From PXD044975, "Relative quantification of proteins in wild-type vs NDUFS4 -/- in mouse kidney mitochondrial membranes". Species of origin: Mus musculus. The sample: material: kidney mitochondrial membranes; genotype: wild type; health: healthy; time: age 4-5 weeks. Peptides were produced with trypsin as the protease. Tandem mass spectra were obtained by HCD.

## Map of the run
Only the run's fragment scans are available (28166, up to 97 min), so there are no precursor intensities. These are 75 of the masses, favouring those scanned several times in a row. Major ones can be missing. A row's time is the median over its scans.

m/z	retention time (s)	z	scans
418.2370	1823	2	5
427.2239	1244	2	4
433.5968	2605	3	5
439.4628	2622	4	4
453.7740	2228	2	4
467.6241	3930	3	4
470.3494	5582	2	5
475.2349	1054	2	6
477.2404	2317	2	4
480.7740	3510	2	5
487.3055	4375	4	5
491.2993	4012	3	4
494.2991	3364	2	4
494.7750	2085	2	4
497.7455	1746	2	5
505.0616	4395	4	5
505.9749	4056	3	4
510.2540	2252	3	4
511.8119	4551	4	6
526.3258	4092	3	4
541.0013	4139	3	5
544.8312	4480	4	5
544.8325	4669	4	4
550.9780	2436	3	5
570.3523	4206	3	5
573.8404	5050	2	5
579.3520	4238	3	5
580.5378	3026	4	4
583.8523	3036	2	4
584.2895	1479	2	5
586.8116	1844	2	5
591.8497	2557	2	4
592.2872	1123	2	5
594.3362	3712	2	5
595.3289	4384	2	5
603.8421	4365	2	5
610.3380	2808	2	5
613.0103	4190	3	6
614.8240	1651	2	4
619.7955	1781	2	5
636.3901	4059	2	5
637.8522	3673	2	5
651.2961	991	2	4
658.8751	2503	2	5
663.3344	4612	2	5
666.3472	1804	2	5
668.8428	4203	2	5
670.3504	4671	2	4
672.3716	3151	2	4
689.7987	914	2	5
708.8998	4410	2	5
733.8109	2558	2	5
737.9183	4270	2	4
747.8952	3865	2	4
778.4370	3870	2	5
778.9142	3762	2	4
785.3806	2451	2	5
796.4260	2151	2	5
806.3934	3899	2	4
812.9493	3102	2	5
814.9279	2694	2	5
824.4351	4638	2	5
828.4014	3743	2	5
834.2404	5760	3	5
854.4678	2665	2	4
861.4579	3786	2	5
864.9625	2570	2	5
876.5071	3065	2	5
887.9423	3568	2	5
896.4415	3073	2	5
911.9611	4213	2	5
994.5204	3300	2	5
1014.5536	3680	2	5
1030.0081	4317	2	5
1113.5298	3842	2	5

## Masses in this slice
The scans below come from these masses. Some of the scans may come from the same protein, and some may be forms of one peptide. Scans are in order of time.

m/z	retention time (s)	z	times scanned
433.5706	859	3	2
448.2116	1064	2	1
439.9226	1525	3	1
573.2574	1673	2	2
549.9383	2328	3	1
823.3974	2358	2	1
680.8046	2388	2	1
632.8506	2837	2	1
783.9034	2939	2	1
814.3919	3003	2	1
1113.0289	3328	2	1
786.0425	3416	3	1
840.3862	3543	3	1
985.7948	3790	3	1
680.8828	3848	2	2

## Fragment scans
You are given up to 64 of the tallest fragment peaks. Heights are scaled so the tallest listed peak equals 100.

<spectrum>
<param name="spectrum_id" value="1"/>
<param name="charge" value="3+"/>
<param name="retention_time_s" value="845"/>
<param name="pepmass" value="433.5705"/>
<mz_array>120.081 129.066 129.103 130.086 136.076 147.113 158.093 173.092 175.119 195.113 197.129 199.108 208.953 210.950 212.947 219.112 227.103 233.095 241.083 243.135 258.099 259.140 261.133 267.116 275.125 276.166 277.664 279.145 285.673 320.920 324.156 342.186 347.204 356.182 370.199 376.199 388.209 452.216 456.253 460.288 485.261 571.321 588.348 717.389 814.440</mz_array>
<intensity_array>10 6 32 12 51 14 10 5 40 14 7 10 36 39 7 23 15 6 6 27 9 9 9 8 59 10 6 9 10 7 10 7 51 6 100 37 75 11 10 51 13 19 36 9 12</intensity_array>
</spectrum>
Labelled peaks:
m/z 175.12: y1
m/z 276.17: y2
m/z 347.20: y3
m/z 460.29: y4
m/z 588.35: y5
m/z 717.39: y6
m/z 814.44: y7
m/z 456.25: y8²⁺
m/z 275.13: b2
m/z 388.21: b3
m/z 485.26: b4
m/z 243.14: b4²⁺
m/z 356.18: b6²⁺
m/z 158.09: y1-NH3
m/z 259.14: y2-NH3
m/z 571.32: y5-NH3
m/z 285.67: y5-H2O²⁺
m/z 370.20: b3-H2O
m/z 173.09: internal AT
m/z 195.11: internal PP
m/z 199.11: internal PE-CO
m/z 227.10: internal PE
m/z 324.16: internal PPE
m/z 452.22: internal PPEQ
Suggested sequence: HHLPPEQLATR
Confidence: 99%
Source protein: Succinate dehydrogenase [ubiquinone] flavoprotein subunit, mitochondrial (Sdha, Q8K2B3)

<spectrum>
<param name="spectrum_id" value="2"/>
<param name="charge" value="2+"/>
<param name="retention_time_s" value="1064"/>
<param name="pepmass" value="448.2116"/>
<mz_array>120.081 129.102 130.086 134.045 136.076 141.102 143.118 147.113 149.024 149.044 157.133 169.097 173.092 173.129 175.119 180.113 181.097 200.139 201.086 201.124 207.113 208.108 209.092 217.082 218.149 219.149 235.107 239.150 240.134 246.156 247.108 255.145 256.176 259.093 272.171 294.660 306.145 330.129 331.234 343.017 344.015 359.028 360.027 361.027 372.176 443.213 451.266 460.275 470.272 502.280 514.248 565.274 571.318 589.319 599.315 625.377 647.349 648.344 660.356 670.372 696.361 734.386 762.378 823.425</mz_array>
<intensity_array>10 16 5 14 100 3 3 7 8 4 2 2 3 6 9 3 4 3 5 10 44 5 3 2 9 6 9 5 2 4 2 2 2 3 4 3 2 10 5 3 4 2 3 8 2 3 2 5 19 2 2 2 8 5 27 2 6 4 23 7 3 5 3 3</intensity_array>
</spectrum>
Labelled peaks:
m/z 134.05: y1
m/z 256.18: b2
m/z 470.27: b4
m/z 599.32: b5
m/z 762.38: b6
m/z 239.15: b2-NH3
m/z 571.32: a5
m/z 734.39: a6
m/z 136.08: immonium Y
Suggested sequence: VRVDEYD
Confidence: 80%
Source protein: Succinate dehydrogenase [ubiquinone] flavoprotein subunit, mitochondrial (Sdha, Q8K2B3), if the peptide is right

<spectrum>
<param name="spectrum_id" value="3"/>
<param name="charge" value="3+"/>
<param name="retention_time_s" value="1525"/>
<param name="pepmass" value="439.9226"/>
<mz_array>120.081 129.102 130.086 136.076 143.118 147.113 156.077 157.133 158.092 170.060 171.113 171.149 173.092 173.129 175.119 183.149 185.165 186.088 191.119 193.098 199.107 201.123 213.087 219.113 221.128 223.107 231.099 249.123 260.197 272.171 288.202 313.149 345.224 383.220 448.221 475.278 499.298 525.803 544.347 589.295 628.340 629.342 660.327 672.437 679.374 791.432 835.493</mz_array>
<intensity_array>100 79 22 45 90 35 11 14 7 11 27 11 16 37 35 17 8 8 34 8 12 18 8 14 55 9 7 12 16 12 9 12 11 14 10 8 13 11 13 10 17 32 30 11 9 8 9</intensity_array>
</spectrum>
Labelled peaks:
m/z 147.11: y1
m/z 260.20: y2
m/z 544.35: y5
m/z 672.44: y6
m/z 835.49: y7
m/z 475.28: y8²⁺
m/z 525.80: y9²⁺
m/z 383.22: y10³⁺
m/z 171.11: b2
m/z 129.10: y1-H2O
m/z 130.09: y1-NH3
m/z 143.12: a2
m/z 313.15: internal PTN
m/z 136.08: immonium Y
Suggested sequence: GIPTNYKGQVLK
Confidence: 99%
Source protein: Succinate dehydrogenase [ubiquinone] flavoprotein subunit, mitochondrial (Sdha, Q8K2B3)

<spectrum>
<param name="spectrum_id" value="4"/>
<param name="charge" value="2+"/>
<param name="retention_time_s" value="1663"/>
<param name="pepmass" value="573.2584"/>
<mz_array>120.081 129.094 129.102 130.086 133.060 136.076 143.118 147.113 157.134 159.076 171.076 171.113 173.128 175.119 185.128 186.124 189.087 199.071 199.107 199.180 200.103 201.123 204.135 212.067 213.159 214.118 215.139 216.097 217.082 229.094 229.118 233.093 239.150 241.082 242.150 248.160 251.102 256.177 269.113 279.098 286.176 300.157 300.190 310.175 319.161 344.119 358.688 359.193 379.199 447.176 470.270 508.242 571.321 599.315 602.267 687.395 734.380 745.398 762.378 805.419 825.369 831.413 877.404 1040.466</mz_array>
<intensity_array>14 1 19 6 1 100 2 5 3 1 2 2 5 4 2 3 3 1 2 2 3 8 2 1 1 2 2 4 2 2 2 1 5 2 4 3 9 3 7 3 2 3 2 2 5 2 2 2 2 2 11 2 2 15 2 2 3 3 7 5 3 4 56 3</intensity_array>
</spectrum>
Labelled peaks:
m/z 269.11: y2
m/z 256.18: b2
m/z 470.27: b4
m/z 599.32: b5
m/z 300.16: b5²⁺
m/z 762.38: b6
m/z 877.40: b7
m/z 1040.47: b8
m/z 251.10: y2-H2O
m/z 239.15: b2-NH3
m/z 571.32: a5
m/z 734.38: a6
m/z 279.10: internal YD
m/z 136.08: immonium Y
Suggested sequence: VRVDEYDYS
Confidence: 99%
Source protein: Succinate dehydrogenase [ubiquinone] flavoprotein subunit, mitochondrial (Sdha, Q8K2B3)

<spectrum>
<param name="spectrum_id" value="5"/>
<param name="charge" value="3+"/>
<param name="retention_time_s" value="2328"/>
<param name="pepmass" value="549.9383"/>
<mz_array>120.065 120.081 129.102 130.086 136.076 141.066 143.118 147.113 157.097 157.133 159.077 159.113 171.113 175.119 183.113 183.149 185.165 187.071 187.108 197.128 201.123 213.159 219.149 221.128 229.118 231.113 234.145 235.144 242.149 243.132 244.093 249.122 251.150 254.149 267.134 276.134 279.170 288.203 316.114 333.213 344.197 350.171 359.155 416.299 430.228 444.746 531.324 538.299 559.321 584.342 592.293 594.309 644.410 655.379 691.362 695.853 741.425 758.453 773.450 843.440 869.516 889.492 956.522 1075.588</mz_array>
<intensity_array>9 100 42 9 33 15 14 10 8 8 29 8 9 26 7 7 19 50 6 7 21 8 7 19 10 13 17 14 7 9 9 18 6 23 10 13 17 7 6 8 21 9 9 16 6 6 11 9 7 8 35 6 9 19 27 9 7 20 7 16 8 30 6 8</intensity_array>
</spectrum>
Labelled peaks:
m/z 175.12: y1
m/z 288.20: y2
m/z 416.30: y3
m/z 531.32: y4
m/z 644.41: y5
m/z 758.45: y6
m/z 889.49: y7
m/z 1075.59: y9
m/z 538.30: y9²⁺
m/z 695.85: y12²⁺
m/z 187.07: b2
m/z 741.43: y6-NH3
m/z 594.31: y10-NH3²⁺
m/z 159.08: a2
m/z 244.09: internal N[Deamidated]AG
m/z 316.11: internal GEE
Suggested sequence: AN[Deamidated]AGEESVMNLDKLR
Confidence: 98%
Source protein: Succinate dehydrogenase [ubiquinone] flavoprotein subunit, mitochondrial (Sdha, Q8K2B3)

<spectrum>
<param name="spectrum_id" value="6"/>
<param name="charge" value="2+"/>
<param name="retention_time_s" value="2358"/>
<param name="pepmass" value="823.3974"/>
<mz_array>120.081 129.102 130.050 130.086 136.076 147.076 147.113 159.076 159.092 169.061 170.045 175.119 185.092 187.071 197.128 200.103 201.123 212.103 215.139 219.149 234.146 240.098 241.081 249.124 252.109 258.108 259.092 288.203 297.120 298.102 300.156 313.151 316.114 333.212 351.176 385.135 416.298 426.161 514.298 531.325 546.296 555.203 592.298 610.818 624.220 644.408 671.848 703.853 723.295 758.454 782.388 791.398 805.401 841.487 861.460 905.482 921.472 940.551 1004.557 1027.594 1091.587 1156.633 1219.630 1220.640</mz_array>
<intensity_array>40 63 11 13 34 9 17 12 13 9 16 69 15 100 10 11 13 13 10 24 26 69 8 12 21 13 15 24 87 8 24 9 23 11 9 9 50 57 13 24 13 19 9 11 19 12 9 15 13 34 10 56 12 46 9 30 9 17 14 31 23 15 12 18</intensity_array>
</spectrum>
Against scan 5, this peptide measures about 2.01 Da lighter. Shared peaks include that scan's y1, y2, y3, y4, y5 and y6.
Labelled peaks:
m/z 175.12: y1
m/z 288.20: y2
m/z 416.30: y3
m/z 531.33: y4
m/z 644.41: y5
m/z 758.45: y6
m/z 905.48: y7
m/z 1004.56: y8
m/z 1091.59: y9
m/z 546.30: y9²⁺
m/z 1220.64: y10
m/z 610.82: y10²⁺
m/z 703.85: y12²⁺
m/z 169.06: b2
m/z 240.10: b3
m/z 297.12: b4
m/z 426.16: b5
m/z 555.20: b6
m/z 514.30: y4-NH3
m/z 841.49: y7-CH4SO
m/z 940.55: y8-CH4SO
m/z 1027.59: y9-CH4SO
m/z 1156.63: y10-CH4SO
m/z 671.85: y12-CH4SO²⁺
m/z 624.22: b7-H2O
m/z 723.30: b8-H2O
m/z 212.10: a3
m/z 791.40: parent-CH4SO²⁺
m/z 159.08: internal GE-CO
m/z 187.07: internal GE
m/z 241.08: internal EE-H2O
m/z 258.11: internal AGE
m/z 259.09: internal EE
m/z 298.10: internal GEE-H2O
m/z 316.11: internal GEE
Suggested sequence: AN[Ammonia-loss]AGEESVM[Oxidation]NLDKLR
Confidence: 70%
Source protein: Succinate dehydrogenase [ubiquinone] flavoprotein subunit, mitochondrial (Sdha, Q8K2B3), if the peptide is right

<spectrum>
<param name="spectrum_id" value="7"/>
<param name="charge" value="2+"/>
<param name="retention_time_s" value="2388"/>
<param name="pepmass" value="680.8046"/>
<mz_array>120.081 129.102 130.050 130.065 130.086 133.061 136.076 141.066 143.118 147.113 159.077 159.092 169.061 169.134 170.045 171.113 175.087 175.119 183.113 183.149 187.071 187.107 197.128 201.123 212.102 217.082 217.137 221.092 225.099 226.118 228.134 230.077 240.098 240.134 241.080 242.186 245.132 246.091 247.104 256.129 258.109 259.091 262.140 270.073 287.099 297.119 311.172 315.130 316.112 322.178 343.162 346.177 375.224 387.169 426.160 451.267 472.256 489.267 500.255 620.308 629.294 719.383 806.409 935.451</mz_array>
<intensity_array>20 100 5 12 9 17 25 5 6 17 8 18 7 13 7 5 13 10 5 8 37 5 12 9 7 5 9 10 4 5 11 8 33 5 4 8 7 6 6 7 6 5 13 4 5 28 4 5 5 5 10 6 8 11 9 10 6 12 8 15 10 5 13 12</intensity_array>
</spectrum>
Labelled peaks:
m/z 147.11: y1
m/z 262.14: y2
m/z 375.22: y3
m/z 489.27: y4
m/z 620.31: y5
m/z 719.38: y6
m/z 806.41: y7
m/z 935.45: y8
m/z 169.06: b2
m/z 240.10: b3
m/z 297.12: b4
m/z 426.16: b5
m/z 129.10: y1-H2O
m/z 130.09: y1-NH3
m/z 141.07: a2
m/z 212.10: a3
m/z 258.11: internal AGE
m/z 316.11: internal GEE
m/z 343.16: internal NLD
Suggested sequence: AN[Ammonia-loss]AGEESVMNLDK
Confidence: 70%
Source protein: Succinate dehydrogenase [ubiquinone] flavoprotein subunit, mitochondrial (Sdha, Q8K2B3), if the peptide is right

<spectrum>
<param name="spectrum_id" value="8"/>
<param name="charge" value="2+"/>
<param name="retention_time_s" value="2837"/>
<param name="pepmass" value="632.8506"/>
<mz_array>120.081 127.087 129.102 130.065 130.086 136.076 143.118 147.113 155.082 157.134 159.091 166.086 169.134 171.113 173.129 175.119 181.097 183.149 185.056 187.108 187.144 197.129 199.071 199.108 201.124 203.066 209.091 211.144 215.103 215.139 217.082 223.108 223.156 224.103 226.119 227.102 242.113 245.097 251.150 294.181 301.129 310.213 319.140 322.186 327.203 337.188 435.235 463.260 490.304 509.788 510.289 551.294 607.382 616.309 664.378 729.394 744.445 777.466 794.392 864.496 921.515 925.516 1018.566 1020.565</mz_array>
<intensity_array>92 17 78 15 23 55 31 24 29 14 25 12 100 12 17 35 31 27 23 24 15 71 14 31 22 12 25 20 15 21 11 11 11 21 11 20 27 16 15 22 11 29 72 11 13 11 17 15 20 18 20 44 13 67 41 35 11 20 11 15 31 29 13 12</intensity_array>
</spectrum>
Labelled peaks:
m/z 319.14: y2
m/z 616.31: y5
m/z 729.39: y6
m/z 925.52: y8
m/z 463.26: y8²⁺
m/z 227.10: b2
m/z 301.13: y2-H2O
m/z 209.09: b2-H2O
m/z 199.11: a2
m/z 310.21: internal IPV
m/z 435.24: internal PTVH
m/z 607.38: internal PVLPTV
m/z 136.08: immonium Y
Suggested sequence: EPIPVLPTVHY
Confidence: 99%
Source protein: Succinate dehydrogenase [ubiquinone] flavoprotein subunit, mitochondrial (Sdha, Q8K2B3)

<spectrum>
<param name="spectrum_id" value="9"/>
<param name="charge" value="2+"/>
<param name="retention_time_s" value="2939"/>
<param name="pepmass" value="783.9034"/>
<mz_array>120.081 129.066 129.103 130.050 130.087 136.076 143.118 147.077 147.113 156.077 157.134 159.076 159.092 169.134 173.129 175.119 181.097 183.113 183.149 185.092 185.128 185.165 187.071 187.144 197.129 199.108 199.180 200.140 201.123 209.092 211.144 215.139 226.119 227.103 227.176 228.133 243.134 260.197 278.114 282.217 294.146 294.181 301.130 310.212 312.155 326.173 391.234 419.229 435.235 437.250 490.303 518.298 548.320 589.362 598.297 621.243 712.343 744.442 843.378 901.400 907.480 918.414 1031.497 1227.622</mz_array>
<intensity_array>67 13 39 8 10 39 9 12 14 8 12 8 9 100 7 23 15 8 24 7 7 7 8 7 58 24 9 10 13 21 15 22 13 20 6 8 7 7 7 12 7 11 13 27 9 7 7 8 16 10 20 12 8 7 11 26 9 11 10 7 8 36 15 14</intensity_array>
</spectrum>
Against scan 8, the neutral mass is about 302.11 Da heavier. The peaks in common include that scan's b2. Shifted by that mass: that scan's y2 to 621.24 (y5 here), y5 to 918.41 (y8 here), y6 to 1031.50 (y9 here), y8 to 1227.62 (y11 here).
Labelled peaks:
m/z 621.24: y5
m/z 918.41: y8
m/z 1031.50: y9
m/z 1227.62: y11
m/z 227.10: b2
m/z 209.09: b2-H2O
m/z 419.23: b4-H2O
m/z 518.30: b5-H2O
m/z 199.11: a2
m/z 310.21: internal IPV
m/z 435.24: internal PTVH
m/z 598.30: internal PTVHY
m/z 712.34: internal PTVHYN
m/z 136.08: immonium Y
Suggested sequence: EPIPVLPTVHYNMG
Confidence: 90%
Source protein: Succinate dehydrogenase [ubiquinone] flavoprotein subunit, mitochondrial (Sdha, Q8K2B3)

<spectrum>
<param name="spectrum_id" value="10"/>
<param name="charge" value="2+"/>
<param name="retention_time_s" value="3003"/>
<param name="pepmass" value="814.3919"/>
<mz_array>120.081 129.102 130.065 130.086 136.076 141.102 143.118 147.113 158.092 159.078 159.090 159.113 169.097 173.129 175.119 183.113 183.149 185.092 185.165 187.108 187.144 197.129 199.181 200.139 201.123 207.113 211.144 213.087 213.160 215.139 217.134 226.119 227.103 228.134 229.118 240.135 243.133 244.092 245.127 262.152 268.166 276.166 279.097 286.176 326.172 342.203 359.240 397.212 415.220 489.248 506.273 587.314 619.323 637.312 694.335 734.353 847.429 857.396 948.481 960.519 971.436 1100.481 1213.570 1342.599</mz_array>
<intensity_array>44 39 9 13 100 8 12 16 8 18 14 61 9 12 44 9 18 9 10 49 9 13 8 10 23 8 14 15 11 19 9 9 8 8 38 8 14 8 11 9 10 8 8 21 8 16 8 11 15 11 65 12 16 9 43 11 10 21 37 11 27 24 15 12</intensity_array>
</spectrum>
Labelled peaks:
m/z 175.12: y1
m/z 262.15: y2
m/z 506.27: y4
m/z 637.31: y5
m/z 694.34: y6
m/z 857.40: y7
m/z 971.44: y8
m/z 1100.48: y9
m/z 1213.57: y10
m/z 1342.60: y11
m/z 187.11: b2
m/z 286.18: b3
m/z 415.22: b4
m/z 158.09: y1-NH3
m/z 245.13: y2-NH3
m/z 489.25: y4-NH3
m/z 169.10: b2-H2O
m/z 268.17: b3-H2O
m/z 397.21: b4-H2O
m/z 159.11: a2
m/z 201.12: internal VE-CO
m/z 215.14: internal EL-CO
m/z 229.12: internal VE
m/z 243.13: internal EL
m/z 244.09: internal EN
m/z 342.20: internal VEL
m/z 120.08: immonium F
m/z 136.08: immonium Y
Suggested sequence: SVVELENYGMPFSR
Confidence: 99%
Source protein: Succinate dehydrogenase [ubiquinone] flavoprotein subunit, mitochondrial (Sdha, Q8K2B3)

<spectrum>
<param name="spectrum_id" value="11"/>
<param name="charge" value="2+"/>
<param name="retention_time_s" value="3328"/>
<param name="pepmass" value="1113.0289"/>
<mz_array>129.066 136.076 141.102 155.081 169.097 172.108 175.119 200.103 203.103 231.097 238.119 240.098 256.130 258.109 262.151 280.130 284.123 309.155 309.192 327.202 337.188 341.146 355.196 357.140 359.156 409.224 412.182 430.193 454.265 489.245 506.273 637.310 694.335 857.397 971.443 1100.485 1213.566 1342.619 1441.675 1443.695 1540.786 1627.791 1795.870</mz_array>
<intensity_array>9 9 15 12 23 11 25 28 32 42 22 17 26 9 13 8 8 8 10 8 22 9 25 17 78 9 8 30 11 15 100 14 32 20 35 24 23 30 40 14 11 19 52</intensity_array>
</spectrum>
Against scan 10, the neutral mass is about 597.27 Da heavier. Shared peaks include that scan's y4, y5, y6, y7, y8, y9, y10 and y11.
Labelled peaks:
m/z 175.12: y1
m/z 262.15: y2
m/z 409.22: y3
m/z 506.27: y4
m/z 637.31: y5
m/z 694.34: y6
m/z 857.40: y7
m/z 971.44: y8
m/z 1100.49: y9
m/z 1213.57: y10
m/z 1342.62: y11
m/z 1441.68: y12
m/z 1627.79: y14
m/z 1795.87: y16
m/z 231.10: b2
m/z 359.16: b3
m/z 430.19: b4
m/z 489.25: y4-NH3
m/z 341.15: b3-H2O
m/z 412.18: b4-H2O
m/z 203.10: a2
m/z 141.10: internal AP-CO
m/z 169.10: internal AP
m/z 172.11: internal QA-CO
m/z 200.10: internal QA
m/z 238.12: internal PAS-H2O
m/z 240.10: internal EQ-H2O
m/z 256.13: internal PAS
m/z 258.11: internal EQ
m/z 355.20: internal PASV
m/z 454.27: internal PASVV
m/z 136.08: immonium Y
Suggested sequence: TEQAPASVVELENYGMPFSR
Confidence: 99%
Source protein: Succinate dehydrogenase [ubiquinone] flavoprotein subunit, mitochondrial (Sdha, Q8K2B3)

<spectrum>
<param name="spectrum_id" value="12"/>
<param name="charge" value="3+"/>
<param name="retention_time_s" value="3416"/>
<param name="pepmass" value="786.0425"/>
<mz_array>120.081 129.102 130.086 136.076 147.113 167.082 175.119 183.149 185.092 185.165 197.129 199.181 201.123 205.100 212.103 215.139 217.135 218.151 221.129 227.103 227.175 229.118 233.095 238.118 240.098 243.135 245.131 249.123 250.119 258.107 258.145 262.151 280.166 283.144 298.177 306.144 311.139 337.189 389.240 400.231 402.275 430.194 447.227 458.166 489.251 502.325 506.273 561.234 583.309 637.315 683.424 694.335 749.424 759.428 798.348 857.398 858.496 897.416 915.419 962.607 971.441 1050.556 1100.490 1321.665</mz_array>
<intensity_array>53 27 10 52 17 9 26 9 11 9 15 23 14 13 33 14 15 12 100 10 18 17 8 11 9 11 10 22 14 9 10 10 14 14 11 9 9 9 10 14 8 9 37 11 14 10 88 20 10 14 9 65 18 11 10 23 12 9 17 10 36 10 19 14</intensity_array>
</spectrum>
Compared with scan 11, the neutral mass is about 131.06 Da heavier. The peaks in common include scan 11's y1, y2, y4, y5, y6, y7, y8 and y9.
Labelled peaks:
m/z 175.12: y1
m/z 262.15: y2
m/z 506.27: y4
m/z 637.32: y5
m/z 694.34: y6
m/z 857.40: y7
m/z 971.44: y8
m/z 1100.49: y9
m/z 233.10: b2
m/z 561.23: b5
m/z 915.42: b9
m/z 489.25: y4-NH3
m/z 798.35: b8-H2O
m/z 897.42: b9-H2O
m/z 205.10: a2
m/z 201.12: internal VE-CO
m/z 215.14: internal EL-CO
m/z 217.14: internal PF-CO
m/z 229.12: internal VE
m/z 240.10: internal EQ-H2O
m/z 243.14: internal EL
m/z 245.13: internal PF
m/z 258.11: internal EQ
m/z 258.15: internal ASV
m/z 430.19: internal TEQA
m/z 583.31: internal PASVVE
m/z 120.08: immonium F
m/z 136.08: immonium Y
Suggested sequence: MTEQAPASVVELENYGMPFSR
Confidence: 90%
Source protein: Succinate dehydrogenase [ubiquinone] flavoprotein subunit, mitochondrial (Sdha, Q8K2B3)

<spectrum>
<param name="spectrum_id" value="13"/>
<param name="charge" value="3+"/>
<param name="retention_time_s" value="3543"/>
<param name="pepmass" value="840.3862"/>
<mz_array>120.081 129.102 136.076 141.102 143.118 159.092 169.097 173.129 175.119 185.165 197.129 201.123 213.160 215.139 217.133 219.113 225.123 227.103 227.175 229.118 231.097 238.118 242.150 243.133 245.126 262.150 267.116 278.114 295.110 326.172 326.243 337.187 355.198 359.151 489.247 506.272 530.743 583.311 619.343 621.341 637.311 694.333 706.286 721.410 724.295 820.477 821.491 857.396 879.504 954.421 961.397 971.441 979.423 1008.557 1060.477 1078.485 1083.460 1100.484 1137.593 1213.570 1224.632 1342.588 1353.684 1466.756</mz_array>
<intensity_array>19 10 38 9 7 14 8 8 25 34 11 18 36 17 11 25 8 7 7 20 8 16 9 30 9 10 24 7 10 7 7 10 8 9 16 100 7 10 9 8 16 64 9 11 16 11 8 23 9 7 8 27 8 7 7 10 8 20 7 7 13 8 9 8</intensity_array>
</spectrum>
Against scan 12, this peptide measures about 163.03 Da heavier. Recurring here: scan 12's y1, y2, y4, y5, y6, y7, y8 and y9.
Labelled peaks:
m/z 175.12: y1
m/z 262.15: y2
m/z 506.27: y4
m/z 637.31: y5
m/z 694.33: y6
m/z 857.40: y7
m/z 971.44: y8
m/z 1100.48: y9
m/z 1213.57: y10
m/z 295.11: b2
m/z 724.30: b6
m/z 979.42: b9
m/z 1078.49: b10
m/z 245.13: y2-NH3
m/z 489.25: y4-NH3
m/z 954.42: y8-NH3
m/z 1083.46: y9-NH3
m/z 706.29: b6-H2O
m/z 961.40: b9-H2O
m/z 1060.48: b10-H2O
m/z 267.12: a2
m/z 141.10: internal AP-CO
m/z 169.10: internal AP
m/z 201.12: internal VE-CO
m/z 215.14: internal EL-CO
m/z 225.12: internal EL-H2O
m/z 229.12: internal VE
m/z 231.10: internal TE
m/z 243.13: internal EL
m/z 278.11: internal NY
m/z 355.20: internal PASV
m/z 583.31: internal PASVVE
m/z 120.08: immonium F
m/z 136.08: immonium Y
Suggested sequence: YMTEQAPASVVELENYGMPFSR
Confidence: 90%
Source protein: Succinate dehydrogenase [ubiquinone] flavoprotein subunit, mitochondrial (Sdha, Q8K2B3)

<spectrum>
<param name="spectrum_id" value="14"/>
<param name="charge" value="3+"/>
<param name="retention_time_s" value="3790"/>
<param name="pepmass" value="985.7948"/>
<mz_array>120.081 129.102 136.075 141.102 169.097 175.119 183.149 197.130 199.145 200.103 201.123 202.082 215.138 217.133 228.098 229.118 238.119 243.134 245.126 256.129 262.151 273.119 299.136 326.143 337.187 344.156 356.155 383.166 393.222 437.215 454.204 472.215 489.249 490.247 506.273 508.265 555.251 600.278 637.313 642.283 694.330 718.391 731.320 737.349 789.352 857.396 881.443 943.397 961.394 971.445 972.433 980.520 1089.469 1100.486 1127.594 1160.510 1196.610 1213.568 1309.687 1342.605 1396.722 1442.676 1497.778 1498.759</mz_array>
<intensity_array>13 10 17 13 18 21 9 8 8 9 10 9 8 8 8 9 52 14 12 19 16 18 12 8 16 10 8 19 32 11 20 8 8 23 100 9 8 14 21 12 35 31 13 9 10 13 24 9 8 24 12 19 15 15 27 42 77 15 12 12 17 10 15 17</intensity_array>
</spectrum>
Relative to scan 13, the neutral mass is about 436.23 Da heavier. Recurring here: scan 13's y2, y4, y5, y6, y7, y8, y9 and y10. Shifted by that mass: scan 13's b2 to 731.32 (b6 here), b6 to 1160.51 (b10 here).
Labelled peaks:
m/z 175.12: y1
m/z 262.15: y2
m/z 506.27: y4
m/z 637.31: y5
m/z 694.33: y6
m/z 857.40: y7
m/z 971.45: y8
m/z 1100.49: y9
m/z 1213.57: y10
m/z 1342.61: y11
m/z 437.22: b4
m/z 600.28: b5
m/z 731.32: b6
m/z 1089.47: b9
m/z 1160.51: b10
m/z 245.13: y2-NH3
m/z 489.25: y4-NH3
m/z 943.40: b8-H2O
m/z 238.12: internal PAS-H2O
m/z 256.13: internal PAS
m/z 120.08: immonium F
m/z 136.08: immonium Y
Suggested sequence: DAIHYMTEQAPASVVELENYGMPFSR
Confidence: 99%
Source protein: Succinate dehydrogenase [ubiquinone] flavoprotein subunit, mitochondrial (Sdha, Q8K2B3)

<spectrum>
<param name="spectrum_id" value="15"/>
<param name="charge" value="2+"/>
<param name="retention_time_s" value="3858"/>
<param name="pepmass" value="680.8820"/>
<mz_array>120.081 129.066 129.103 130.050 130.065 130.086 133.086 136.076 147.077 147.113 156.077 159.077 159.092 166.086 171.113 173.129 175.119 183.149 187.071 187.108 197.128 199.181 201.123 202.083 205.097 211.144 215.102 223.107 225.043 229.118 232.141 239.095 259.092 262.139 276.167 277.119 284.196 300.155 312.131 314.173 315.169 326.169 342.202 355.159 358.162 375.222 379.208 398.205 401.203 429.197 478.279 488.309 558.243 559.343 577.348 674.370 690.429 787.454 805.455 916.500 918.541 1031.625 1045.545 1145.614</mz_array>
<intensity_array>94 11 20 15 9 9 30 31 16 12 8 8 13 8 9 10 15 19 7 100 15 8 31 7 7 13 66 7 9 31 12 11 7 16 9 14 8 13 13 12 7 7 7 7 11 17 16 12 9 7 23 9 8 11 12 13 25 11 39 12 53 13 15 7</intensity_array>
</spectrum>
Labelled peaks:
m/z 175.12: y1
m/z 232.14: y2
m/z 379.21: y3
m/z 478.28: y4
m/z 577.35: y5
m/z 690.43: y6
m/z 805.46: y7
m/z 918.54: y8
m/z 1031.63: y9
m/z 129.07: b2
m/z 312.13: b4-H2O
m/z 315.17: internal NSL
m/z 342.20: internal LLD
m/z 120.08: immonium F
Suggested sequence: GANSLLDLVVFGR
Confidence: 99%
Source protein: Succinate dehydrogenase [ubiquinone] flavoprotein subunit, mitochondrial (Sdha, Q8K2B3)

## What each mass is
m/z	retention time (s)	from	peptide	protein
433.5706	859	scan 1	HHLPPEQLATR	Sdha
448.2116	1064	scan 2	VRVDEYD (uncertain)	Sdha, if the peptide is right
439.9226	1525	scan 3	GIPTNYKGQVLK	Sdha
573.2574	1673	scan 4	VRVDEYDYS	Sdha
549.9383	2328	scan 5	AN[Deamidated]AGEESVMNLDKLR	Sdha
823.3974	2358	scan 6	AN[Ammonia-loss]AGEESVM[Oxidation]NLDKLR (uncertain)	Sdha, if the peptide is right
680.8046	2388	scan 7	AN[Ammonia-loss]AGEESVMNLDK (uncertain)	Sdha, if the peptide is right
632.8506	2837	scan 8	EPIPVLPTVHY	Sdha
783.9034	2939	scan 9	EPIPVLPTVHYNMG	Sdha
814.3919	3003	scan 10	SVVELENYGMPFSR	Sdha
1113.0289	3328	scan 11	TEQAPASVVELENYGMPFSR	Sdha
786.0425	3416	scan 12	MTEQAPASVVELENYGMPFSR	Sdha
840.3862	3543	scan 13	YMTEQAPASVVELENYGMPFSR	Sdha
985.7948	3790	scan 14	DAIHYMTEQAPASVVELENYGMPFSR	Sdha
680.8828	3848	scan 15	GANSLLDLVVFGR	Sdha

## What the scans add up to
- Scans 1, 3, 4, 5, 8, 9, 10, 11, 12, 13, 14 and 15: 12 peptides of Succinate dehydrogenase [ubiquinone] flavoprotein subunit, mitochondrial (Sdha, Q8K2B3). These scans cover residues 137-162, 369-379, 398-423, 453-465, 486-500 and 599-607 of its 664 residues. Scans 2, 6 and 7 may belong here too.